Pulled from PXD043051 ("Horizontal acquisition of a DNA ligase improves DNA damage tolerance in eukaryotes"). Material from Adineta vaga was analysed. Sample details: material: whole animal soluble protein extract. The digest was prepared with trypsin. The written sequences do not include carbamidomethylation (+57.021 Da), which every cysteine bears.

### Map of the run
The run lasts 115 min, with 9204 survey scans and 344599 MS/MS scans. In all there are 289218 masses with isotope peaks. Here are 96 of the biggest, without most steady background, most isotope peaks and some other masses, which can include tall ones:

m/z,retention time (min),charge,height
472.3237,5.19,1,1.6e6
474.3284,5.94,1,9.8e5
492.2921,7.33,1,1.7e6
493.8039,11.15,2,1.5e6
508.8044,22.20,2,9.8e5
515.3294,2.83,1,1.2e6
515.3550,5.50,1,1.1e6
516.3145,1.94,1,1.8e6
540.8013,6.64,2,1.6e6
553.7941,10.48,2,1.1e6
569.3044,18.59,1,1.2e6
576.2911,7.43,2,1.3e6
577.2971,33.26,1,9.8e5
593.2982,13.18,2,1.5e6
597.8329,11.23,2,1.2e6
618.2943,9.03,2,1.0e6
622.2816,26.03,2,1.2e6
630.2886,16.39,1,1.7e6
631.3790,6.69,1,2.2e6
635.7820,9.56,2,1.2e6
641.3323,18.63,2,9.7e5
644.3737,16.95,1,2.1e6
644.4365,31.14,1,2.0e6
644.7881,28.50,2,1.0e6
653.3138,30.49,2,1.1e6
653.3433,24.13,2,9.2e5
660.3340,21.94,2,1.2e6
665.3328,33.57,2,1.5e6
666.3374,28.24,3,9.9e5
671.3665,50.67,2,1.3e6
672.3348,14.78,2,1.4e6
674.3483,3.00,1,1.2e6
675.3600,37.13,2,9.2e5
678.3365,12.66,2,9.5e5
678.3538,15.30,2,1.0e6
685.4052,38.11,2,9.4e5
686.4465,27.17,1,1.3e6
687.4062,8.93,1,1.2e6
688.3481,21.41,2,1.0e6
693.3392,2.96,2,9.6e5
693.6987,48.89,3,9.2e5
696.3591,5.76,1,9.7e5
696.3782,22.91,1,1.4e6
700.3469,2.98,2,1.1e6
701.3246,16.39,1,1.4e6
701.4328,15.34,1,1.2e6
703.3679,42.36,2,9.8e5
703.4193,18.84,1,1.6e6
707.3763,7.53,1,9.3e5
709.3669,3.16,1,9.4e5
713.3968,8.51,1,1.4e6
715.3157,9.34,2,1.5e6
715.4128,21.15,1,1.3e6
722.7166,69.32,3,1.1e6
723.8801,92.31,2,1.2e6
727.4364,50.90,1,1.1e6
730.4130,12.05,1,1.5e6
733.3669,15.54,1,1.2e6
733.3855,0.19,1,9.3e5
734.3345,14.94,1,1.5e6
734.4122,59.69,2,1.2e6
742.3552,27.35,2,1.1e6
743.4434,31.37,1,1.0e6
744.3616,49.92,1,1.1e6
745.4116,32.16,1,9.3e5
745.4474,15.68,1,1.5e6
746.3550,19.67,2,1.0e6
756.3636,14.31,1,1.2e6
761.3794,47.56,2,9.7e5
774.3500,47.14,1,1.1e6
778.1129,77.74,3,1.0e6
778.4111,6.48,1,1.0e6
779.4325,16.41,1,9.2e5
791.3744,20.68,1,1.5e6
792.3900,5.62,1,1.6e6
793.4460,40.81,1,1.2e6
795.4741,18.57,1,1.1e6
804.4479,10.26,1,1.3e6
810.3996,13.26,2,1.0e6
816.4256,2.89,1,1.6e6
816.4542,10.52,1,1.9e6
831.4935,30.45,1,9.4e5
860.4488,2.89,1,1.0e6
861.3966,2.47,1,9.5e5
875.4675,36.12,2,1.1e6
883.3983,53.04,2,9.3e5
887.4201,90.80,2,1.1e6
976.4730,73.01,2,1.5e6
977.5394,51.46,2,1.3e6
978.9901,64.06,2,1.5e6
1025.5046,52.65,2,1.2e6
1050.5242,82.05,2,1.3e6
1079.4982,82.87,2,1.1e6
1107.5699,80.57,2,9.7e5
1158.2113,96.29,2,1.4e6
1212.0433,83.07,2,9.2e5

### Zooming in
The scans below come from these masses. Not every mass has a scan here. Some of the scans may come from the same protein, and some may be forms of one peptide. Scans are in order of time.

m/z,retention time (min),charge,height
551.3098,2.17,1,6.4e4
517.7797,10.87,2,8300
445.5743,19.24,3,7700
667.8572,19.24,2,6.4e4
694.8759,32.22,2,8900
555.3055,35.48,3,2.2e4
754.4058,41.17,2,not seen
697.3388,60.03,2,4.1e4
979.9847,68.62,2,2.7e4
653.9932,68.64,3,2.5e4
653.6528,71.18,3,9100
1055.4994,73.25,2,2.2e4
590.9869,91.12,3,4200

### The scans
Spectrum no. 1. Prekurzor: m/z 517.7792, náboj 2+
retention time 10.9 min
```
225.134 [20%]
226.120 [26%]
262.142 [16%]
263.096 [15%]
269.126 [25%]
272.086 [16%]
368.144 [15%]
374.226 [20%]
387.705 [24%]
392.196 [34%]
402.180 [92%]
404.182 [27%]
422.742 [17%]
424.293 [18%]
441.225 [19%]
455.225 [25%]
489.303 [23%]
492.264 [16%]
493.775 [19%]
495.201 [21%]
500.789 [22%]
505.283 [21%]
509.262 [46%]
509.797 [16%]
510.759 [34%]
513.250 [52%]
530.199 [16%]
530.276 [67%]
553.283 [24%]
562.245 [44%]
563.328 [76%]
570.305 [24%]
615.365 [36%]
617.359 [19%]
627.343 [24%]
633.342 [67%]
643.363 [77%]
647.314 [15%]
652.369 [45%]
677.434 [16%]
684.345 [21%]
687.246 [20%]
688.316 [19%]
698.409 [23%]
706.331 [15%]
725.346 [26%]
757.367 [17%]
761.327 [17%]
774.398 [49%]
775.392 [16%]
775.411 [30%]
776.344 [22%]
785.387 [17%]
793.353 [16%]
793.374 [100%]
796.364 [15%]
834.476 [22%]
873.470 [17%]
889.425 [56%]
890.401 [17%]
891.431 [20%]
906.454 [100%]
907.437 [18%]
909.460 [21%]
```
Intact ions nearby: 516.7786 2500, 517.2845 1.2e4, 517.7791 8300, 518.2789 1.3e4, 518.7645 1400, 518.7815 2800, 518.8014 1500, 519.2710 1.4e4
Ranking:
1. KLCQLMNK, 99%
Peak identities: 906.454 y7 | 793.374 y6 | 402.180 int. LCQ | 643.363 b5 | 530.276 b4 | 633.342 y5 | 889.425 y7-17 | 513.250 b4-17 | 774.398 b6 | 509.262 precursor-17^2 | 615.365 a5 | 392.196 y3 | 387.705 b6^2 | 776.344 y6-17 | 505.283 y4 | 374.226 a3 | 757.367 b6-17

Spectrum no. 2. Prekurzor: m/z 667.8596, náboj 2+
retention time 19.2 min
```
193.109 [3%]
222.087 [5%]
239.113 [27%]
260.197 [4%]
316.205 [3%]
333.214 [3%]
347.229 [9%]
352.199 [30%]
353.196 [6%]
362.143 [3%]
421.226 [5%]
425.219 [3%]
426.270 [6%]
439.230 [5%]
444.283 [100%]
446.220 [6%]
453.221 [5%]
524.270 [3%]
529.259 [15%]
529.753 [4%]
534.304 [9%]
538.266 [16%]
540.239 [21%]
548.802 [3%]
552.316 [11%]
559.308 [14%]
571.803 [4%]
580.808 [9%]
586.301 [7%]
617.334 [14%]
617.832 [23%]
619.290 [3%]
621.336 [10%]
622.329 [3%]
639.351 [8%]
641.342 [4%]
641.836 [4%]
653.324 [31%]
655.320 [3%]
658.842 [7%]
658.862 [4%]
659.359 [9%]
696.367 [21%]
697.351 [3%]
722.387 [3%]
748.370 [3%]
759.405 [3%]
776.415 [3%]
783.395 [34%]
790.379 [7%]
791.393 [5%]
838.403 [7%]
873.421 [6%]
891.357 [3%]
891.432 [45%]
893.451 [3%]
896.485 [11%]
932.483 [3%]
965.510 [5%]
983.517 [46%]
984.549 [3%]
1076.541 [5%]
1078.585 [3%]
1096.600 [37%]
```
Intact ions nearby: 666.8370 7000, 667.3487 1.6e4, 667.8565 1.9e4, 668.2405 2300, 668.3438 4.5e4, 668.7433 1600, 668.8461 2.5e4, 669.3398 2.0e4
Ranking:
1. THLSLSHDPSLK, 99%
Peak identities: 444.283 y4 | 983.517 y9 | 891.432 b8 | 1096.600 y10 | 783.395 y7 | 352.199 b3 | 239.113 b2 | 696.367 y6 | 538.266 b10^2 | 529.259 b10-18^2 | 617.334 y11^2 | 559.308 y5 | 896.485 y8 | 552.316 b5 | 621.336 b6-18 | 347.229 y3 | 534.304 b5-18 | 639.351 b6 | 426.270 y4-18 | 873.421 b8-18 | 446.220 b8^2 | 421.226 b4-18 | 439.230 b4 | 965.510 y9-18 | 260.197 y2 | 548.802 y10^2 | 776.415 b7 | 1078.585 y10-18

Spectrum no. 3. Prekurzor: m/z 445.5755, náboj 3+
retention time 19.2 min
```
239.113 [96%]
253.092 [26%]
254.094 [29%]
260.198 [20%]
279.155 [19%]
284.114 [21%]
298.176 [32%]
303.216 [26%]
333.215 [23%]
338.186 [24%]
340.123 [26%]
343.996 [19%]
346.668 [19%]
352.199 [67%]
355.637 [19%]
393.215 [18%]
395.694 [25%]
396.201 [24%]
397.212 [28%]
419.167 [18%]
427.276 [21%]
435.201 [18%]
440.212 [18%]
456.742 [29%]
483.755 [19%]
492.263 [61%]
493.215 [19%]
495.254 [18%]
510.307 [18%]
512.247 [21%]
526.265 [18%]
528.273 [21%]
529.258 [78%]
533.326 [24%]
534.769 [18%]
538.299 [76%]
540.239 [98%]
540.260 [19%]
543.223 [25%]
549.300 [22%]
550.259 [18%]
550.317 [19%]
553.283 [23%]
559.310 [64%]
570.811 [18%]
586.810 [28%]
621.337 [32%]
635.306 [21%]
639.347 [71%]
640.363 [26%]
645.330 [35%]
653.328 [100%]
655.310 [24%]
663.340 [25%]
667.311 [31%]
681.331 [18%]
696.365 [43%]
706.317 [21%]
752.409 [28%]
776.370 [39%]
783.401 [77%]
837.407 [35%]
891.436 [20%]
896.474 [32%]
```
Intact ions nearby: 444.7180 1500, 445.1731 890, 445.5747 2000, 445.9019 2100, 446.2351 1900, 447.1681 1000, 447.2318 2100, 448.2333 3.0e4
The same neutral mass as scan 2, in a different charge state and at about the same time. The peaks in common include that scan's b2, b3, b6, b8, y2, y5, y6 and y7.
Ranking:
1. THLSLSHDPSLK, 99%
Peak identities: 239.113 b2 | 529.258 b10-18^2 | 783.401 y7 | 639.347 b6 | 352.199 b3 | 559.310 y5 | 492.263 y9^2 | 696.365 y6 | 621.337 b6-18 | 298.176 int. PSL | 338.186 int. HLS | 891.436 b8 | 260.198 y2 | 483.755 y9-17^2

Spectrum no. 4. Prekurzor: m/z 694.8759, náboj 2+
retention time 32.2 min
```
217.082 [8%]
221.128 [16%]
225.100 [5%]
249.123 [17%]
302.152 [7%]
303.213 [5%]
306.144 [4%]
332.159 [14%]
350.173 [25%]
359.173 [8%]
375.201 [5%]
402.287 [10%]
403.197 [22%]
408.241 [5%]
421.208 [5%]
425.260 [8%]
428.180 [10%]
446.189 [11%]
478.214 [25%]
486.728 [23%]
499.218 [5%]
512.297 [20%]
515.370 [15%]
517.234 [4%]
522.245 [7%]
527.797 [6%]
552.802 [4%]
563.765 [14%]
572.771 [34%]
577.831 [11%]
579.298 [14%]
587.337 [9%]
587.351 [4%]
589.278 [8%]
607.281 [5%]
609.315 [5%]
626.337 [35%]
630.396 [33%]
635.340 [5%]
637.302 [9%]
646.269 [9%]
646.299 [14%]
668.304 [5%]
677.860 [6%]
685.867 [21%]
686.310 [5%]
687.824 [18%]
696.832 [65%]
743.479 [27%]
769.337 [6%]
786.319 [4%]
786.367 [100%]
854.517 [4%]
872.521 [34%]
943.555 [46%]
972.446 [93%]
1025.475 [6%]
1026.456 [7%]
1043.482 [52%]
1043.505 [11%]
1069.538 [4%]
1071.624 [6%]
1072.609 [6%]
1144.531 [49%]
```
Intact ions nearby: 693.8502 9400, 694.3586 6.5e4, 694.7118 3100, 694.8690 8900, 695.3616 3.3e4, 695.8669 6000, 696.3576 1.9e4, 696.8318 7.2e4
Ranking:
1. TDTQAEIDLVKR, 99%
Peak identities: 943.555 y8 | 872.521 y7 | 630.396 y5 | 743.479 y6 | 685.867 precursor-18^2 | 515.370 y4 | 446.189 b4 | 577.831 y10-18^2 | 428.180 b4-18 | 402.287 y3 | 646.269 b6 | 217.082 b2 | 527.797 y9-17^2 | 1071.624 y9 | 635.340 y11-18^2 | 303.213 y2 | 499.218 b5-18 | 854.517 y7-18 | 517.234 b5

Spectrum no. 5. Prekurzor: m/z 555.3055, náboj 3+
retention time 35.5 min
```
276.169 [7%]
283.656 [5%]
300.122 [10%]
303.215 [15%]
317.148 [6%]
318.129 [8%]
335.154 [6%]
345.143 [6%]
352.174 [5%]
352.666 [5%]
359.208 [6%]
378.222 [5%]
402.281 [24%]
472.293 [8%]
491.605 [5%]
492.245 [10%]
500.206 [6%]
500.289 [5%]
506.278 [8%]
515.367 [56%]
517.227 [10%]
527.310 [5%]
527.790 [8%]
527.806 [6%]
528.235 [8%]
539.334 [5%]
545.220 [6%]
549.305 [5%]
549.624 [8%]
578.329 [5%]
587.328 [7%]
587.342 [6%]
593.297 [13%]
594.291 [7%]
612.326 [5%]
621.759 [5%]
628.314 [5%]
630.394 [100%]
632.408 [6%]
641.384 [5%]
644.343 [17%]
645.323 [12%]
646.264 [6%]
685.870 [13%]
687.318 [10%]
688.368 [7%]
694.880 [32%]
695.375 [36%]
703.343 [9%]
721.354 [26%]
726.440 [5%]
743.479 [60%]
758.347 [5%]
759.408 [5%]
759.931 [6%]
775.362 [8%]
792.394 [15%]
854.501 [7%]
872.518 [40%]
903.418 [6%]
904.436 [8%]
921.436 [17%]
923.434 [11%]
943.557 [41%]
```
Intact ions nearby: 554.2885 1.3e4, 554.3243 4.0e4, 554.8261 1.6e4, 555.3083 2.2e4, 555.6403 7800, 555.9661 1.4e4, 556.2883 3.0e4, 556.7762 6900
Against scan 4, this peptide measures about 275.16 Da heavier. Recurring here: that scan's y2, y3, y4, y5, y6, y7 and y8. Shifted by that mass: scan 4's b2 to 492.245 (b4 here), b4 to 721.354 (b6 here), b5 to 792.394 (b7 here), b6 to 921.436 (b8 here).
Ranking:
1. FKTDTQAEIDLVKR, 99%
Peak identities: 630.394 y5 | 743.479 y6 | 515.367 y4 | 943.557 y8 | 872.518 y7 | 694.880 y12^2 | 721.354 b6 | 402.281 y3 | 921.436 b8 | 644.343 y11^2 | 303.215 y2 | 792.394 b7 | 593.297 b5 | 685.870 y12-18^2 | 492.245 b4 | 703.343 b6-18 | 318.129 int. TDT | 549.624 precursor-17^3 | 775.362 b7-17 | 854.501 y7-18 | 276.169 b2 | 359.208 b3-18 | 527.806 y9-17^2 | 345.143 int. DTQ | 903.418 b8-18 | 527.310 y9-18^2 | 726.440 y6-17 | 578.329 y10-17^2 | 352.174 b6-18^2 | 352.666 b6-17^2 | 549.305 precursor-18^3

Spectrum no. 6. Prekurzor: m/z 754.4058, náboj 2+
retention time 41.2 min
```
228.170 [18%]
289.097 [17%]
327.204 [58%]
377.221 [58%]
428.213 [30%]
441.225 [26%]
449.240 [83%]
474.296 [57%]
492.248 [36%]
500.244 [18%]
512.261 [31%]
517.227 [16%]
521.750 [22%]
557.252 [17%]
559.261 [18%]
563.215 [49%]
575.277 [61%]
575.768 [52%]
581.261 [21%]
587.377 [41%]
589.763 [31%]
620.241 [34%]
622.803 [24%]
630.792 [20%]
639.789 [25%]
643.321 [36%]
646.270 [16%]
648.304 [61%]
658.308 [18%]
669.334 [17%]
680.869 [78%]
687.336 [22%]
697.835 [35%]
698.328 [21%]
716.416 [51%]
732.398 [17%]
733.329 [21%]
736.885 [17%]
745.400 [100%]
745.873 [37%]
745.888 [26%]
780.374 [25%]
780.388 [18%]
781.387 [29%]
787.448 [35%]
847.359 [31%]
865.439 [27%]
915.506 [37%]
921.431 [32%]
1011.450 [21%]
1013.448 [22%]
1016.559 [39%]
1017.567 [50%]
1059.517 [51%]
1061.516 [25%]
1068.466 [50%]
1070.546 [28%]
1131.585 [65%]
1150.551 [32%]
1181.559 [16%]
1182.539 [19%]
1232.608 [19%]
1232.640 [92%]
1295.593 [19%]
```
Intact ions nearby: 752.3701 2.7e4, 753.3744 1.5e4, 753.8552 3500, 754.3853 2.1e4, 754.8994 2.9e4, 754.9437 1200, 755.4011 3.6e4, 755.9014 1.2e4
Against scan 5, this peptide measures about 156.10 Da lighter. Recurring here: scan 5's b4 and b8. Shifted by that mass: scan 5's y5 to 474.296 (y4 here), y6 to 587.377 (y5 here), y7 to 716.416 (y6 here), y8 to 787.448 (y7 here).
Ranking:
1. FKTDTQAEIDLVK, 99%
Peak identities: 745.400 precursor-18^2 | 1232.640 y11 | 680.869 y12^2 | 1131.585 y10 | 575.277 b10^2 | 377.221 b3 | 474.296 y4 | 716.416 y6 | 587.377 y5 | 1016.559 y9 | 915.506 y8 | 492.248 b4 | 787.448 y7 | 921.431 b8 | 745.888 precursor-17^2 | 622.803 b11-18^2 | 228.170 y2-18

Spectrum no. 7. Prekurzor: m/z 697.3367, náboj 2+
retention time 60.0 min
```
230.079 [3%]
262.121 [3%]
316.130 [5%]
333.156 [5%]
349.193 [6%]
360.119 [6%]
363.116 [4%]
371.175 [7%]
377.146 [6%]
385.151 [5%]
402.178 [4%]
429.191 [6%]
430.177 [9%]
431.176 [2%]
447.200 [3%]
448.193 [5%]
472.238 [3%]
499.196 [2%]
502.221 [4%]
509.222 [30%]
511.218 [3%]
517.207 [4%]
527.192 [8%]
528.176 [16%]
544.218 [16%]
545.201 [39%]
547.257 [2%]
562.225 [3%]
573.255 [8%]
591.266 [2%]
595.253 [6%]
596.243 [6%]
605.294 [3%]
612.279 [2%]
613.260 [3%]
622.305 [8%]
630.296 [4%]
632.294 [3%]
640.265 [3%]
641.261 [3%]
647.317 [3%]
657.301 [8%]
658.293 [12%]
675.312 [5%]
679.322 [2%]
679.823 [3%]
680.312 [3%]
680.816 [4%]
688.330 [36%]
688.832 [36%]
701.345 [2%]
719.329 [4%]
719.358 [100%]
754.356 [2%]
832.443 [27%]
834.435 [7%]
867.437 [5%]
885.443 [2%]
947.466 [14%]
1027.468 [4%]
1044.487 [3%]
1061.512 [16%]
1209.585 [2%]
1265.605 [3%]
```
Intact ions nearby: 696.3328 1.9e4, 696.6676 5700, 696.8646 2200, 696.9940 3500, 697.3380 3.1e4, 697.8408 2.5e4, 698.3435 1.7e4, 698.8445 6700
Ranking:
1. QGFNDLPICMAK, 99%
Peak identities: 719.358 y6 | 545.201 b5-17 | 688.832 precursor-18^2 M+1 | 688.330 precursor-18^2 | 509.222 y4 | 832.443 y7 | 544.218 b5-18 | 1061.512 y9 | 947.466 y8 | 430.177 b4-17 | 622.305 y5 | 657.301 b6-18 | 573.255 int. PICMA | 371.175 int. PIC | 349.193 y3 | 429.191 b4-18 | 377.146 int. FND | 867.437 b8-18 | 316.130 b3-17 | 333.156 b3 | 675.312 b6 | 363.116 int. CMA | 1027.468 b9-18 | 1265.605 y11 | 647.317 a6 | 230.079 int. ND | 1044.487 y9-17 | 447.200 b4 | 262.121 int. FN | 562.225 b5 | 754.356 b7-18 | 885.443 b8

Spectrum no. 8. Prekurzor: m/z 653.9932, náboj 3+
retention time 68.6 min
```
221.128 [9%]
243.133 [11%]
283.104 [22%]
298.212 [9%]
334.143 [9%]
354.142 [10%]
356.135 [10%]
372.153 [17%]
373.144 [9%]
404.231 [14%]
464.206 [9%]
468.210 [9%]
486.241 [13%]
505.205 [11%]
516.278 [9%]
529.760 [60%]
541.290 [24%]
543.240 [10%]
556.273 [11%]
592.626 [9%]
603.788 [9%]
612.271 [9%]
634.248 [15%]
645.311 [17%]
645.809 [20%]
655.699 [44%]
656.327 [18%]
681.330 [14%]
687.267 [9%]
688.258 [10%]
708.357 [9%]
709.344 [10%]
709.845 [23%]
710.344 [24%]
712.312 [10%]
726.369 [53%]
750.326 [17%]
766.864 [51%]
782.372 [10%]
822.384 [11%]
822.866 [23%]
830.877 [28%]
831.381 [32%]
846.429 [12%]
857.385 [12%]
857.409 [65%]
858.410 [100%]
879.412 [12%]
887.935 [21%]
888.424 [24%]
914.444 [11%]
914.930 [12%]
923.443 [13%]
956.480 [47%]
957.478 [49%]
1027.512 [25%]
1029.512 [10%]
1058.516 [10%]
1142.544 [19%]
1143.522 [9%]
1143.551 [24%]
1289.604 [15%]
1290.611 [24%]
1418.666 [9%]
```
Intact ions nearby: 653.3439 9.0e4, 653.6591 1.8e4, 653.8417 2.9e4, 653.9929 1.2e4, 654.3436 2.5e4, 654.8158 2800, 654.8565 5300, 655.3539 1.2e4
Ranking:
1. IAIENGAFDAVMADHWAK picked at isotope +1, 99%
Peak identities: 858.410 y7 | 766.864 y14^2 | 957.478 y8 | 831.381 y15^2 | 710.344 y6-17 | 541.290 b5 | 1290.611 y11 | 822.866 y15-17^2 | 709.845 y13^2 | 887.935 y16^2 | 645.809 y11^2 | 656.327 y5 | 372.153 int. ENGA | 681.330 y12^2 | 404.231 y3 | 923.443 y17^2 | 914.930 y17-17^2 | 879.412 y16-17^2 | 914.444 y17-18^2 | 822.384 y15-18^2 | 709.344 y6-18 | 298.212 b3 | 1418.666 b14 | 334.143 int. AFD | 1143.522 y10

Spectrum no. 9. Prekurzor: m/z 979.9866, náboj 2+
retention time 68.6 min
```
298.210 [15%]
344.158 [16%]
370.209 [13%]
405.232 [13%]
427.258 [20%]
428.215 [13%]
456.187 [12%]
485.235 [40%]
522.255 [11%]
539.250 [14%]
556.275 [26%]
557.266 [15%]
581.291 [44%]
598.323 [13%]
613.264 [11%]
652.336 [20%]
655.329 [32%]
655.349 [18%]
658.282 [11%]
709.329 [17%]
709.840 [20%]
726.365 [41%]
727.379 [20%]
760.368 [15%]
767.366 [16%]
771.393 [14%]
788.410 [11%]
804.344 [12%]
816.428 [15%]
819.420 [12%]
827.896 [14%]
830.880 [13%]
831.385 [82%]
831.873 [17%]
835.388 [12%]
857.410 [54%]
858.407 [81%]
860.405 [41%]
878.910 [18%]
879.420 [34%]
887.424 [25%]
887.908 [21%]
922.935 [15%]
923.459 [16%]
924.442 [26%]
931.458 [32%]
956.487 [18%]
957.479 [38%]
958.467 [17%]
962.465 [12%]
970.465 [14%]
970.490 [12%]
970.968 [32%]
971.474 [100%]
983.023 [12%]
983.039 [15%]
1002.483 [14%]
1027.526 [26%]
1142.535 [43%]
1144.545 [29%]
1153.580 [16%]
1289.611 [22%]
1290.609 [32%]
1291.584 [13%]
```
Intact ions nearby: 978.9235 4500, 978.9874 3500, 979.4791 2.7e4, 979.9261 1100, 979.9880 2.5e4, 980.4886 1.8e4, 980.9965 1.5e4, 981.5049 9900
Ranking:
1. IAIENGAFDAVMADHWAK, 90%
Peak identities: 971.474 precursor-17^2 | 831.385 y15^2 | 858.407 y7 | 581.291 b6-17 | 957.479 y8 | 879.420 y16-17^2 | 970.968 precursor-18^2 | 1290.609 y11 | 931.458 b9 | 887.908 y16^2 | 709.840 y13^2 | 652.336 b7-17 | 427.258 b4 | 878.910 y16-18^2 | 709.329 y6-18 | 816.428 b8 | 298.210 b3 | 1002.483 b10 | 598.323 b6 | 428.215 int. AIEN

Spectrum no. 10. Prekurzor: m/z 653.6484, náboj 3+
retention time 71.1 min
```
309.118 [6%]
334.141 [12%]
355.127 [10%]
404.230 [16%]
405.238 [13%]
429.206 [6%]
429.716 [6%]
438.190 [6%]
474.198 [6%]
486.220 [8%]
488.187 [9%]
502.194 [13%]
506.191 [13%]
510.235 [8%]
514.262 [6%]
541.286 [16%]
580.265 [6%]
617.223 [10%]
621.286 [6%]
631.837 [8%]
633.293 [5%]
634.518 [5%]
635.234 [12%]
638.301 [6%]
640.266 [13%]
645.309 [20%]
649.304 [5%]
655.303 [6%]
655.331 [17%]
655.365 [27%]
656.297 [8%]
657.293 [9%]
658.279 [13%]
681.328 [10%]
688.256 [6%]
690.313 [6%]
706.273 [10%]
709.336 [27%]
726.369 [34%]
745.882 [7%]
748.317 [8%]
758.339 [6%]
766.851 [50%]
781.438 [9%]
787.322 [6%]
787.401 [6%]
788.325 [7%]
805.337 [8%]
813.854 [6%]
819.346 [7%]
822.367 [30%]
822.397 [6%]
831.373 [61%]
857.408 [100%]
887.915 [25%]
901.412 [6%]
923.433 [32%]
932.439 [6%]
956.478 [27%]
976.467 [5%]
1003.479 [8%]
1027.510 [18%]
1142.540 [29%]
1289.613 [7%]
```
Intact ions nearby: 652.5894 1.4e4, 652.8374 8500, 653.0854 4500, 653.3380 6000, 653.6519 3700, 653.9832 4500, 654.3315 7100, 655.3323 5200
Ranking:
1. IAIENGAFDAVMADHWAK, 90%
Peak identities: 831.373 y15^2 | 766.851 y14^2 | 923.433 y17^2 | 822.367 y15-18^2 | 709.336 y6-18 | 887.915 y16^2 | 541.286 y4 | 404.230 y3 | 334.141 int. AFD | 638.301 y5-18 | 758.339 y14-17^2

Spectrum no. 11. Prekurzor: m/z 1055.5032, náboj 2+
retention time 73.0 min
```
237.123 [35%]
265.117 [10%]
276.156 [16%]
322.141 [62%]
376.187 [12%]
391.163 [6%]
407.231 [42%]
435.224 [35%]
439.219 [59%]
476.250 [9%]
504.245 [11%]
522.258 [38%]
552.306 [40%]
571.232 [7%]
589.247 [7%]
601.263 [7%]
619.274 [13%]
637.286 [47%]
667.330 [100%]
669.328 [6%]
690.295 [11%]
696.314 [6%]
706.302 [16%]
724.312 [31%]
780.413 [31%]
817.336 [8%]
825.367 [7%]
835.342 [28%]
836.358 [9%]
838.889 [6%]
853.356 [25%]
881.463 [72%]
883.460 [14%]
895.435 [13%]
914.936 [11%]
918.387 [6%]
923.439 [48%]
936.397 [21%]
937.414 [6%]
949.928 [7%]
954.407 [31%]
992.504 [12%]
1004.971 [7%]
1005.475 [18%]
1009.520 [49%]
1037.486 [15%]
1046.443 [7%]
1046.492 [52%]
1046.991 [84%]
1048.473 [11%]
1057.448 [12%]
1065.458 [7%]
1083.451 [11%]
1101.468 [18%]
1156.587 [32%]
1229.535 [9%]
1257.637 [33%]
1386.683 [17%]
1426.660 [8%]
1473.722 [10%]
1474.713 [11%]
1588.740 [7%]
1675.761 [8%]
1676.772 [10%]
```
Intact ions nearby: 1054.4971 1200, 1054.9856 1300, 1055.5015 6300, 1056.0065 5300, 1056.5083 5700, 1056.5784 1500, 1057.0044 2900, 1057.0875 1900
Ranking: no peptide assigned

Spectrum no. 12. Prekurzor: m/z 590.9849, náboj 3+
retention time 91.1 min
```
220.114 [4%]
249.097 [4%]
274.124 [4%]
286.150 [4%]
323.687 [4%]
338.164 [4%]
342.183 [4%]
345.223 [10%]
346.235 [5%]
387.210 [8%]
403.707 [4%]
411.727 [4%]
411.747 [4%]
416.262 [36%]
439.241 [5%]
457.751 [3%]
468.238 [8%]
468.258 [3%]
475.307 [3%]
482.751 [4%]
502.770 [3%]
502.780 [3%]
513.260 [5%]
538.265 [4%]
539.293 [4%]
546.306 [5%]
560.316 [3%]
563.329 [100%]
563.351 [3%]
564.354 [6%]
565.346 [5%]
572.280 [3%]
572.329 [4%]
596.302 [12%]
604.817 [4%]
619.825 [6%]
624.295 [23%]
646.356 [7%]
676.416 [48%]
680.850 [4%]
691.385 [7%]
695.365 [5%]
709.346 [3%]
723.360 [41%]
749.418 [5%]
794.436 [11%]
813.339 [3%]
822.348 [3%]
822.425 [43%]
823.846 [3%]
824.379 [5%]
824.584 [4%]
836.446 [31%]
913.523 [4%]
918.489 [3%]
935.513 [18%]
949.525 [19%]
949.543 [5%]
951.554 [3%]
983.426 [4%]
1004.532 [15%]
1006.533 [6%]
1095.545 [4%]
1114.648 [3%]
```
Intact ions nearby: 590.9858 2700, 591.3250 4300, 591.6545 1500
Ranking:
1. MNLHQVVLCLFALGR, 70%
2. MNLHQVVLCIFALGR, 30%
Peak identities for the leading candidate: 563.329 y5 | 676.416 y6 | 822.425 b7 | 723.360 b6 | 416.262 y4 | 836.446 y7 | 624.295 b5 | 949.525 y8 | 935.513 b8 | 596.302 b10-17^2 | 794.436 a7 | 345.223 y3 | 695.365 a6 | 546.306 y5-17 | 274.124 int. LC | 1095.545 b9 | 604.817 b10^2 | 918.489 b8-17 | 468.258 b8^2

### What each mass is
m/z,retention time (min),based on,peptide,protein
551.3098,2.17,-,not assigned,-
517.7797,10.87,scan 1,KLCQLMNK,Calponin-homology (CH) domain-containing protein (A0A815BKM2)
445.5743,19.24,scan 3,THLSLSHDPSLK,"C-1-tetrahydrofolate synthase, cytoplasmic (A0A814QJX9)"
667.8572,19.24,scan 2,THLSLSHDPSLK,"C-1-tetrahydrofolate synthase, cytoplasmic (A0A814QJX9)"
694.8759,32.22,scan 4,TDTQAEIDLVKR,"C-1-tetrahydrofolate synthase, cytoplasmic (A0A814QJX9)"
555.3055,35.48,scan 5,FKTDTQAEIDLVKR,"C-1-tetrahydrofolate synthase, cytoplasmic (A0A814QJX9)"
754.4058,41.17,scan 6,FKTDTQAEIDLVK,"C-1-tetrahydrofolate synthase, cytoplasmic (A0A814QJX9)"
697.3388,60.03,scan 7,QGFNDLPICMAK,"C-1-tetrahydrofolate synthase, cytoplasmic (A0A814QJX9)"
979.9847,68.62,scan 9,IAIENGAFDAVMADHWAK,"C-1-tetrahydrofolate synthase, cytoplasmic (A0A814QJX9)"
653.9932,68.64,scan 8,IAIENGAFDAVMADHWAK picked at isotope +1,"C-1-tetrahydrofolate synthase, cytoplasmic (A0A814QJX9)"
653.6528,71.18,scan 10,IAIENGAFDAVMADHWAK,"C-1-tetrahydrofolate synthase, cytoplasmic (A0A814QJX9)"
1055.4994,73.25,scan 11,not assigned,-
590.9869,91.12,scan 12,MNLHQVVLCLFALGR (I or L uncertain),Calponin-homology (CH) domain-containing protein (A0A815BKM2)

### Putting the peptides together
- Scans 1 and 12: 2 peptides of Calponin-homology (CH) domain-containing protein (EDS130_LOCUS29127, A0A815BKM2, Adineta ricciae). These scans cover residues 63-70 and 119-133 of its 190 residues.
- Scans 2, 3, 4, 5, 6, 7, 8, 9 and 10: 6 peptides of C-1-tetrahydrofolate synthase, cytoplasmic (XAT740_LOCUS19366, A0A814QJX9, Adineta ricciae). These scans cover residues 760-791 and 856-879 of its 936 residues.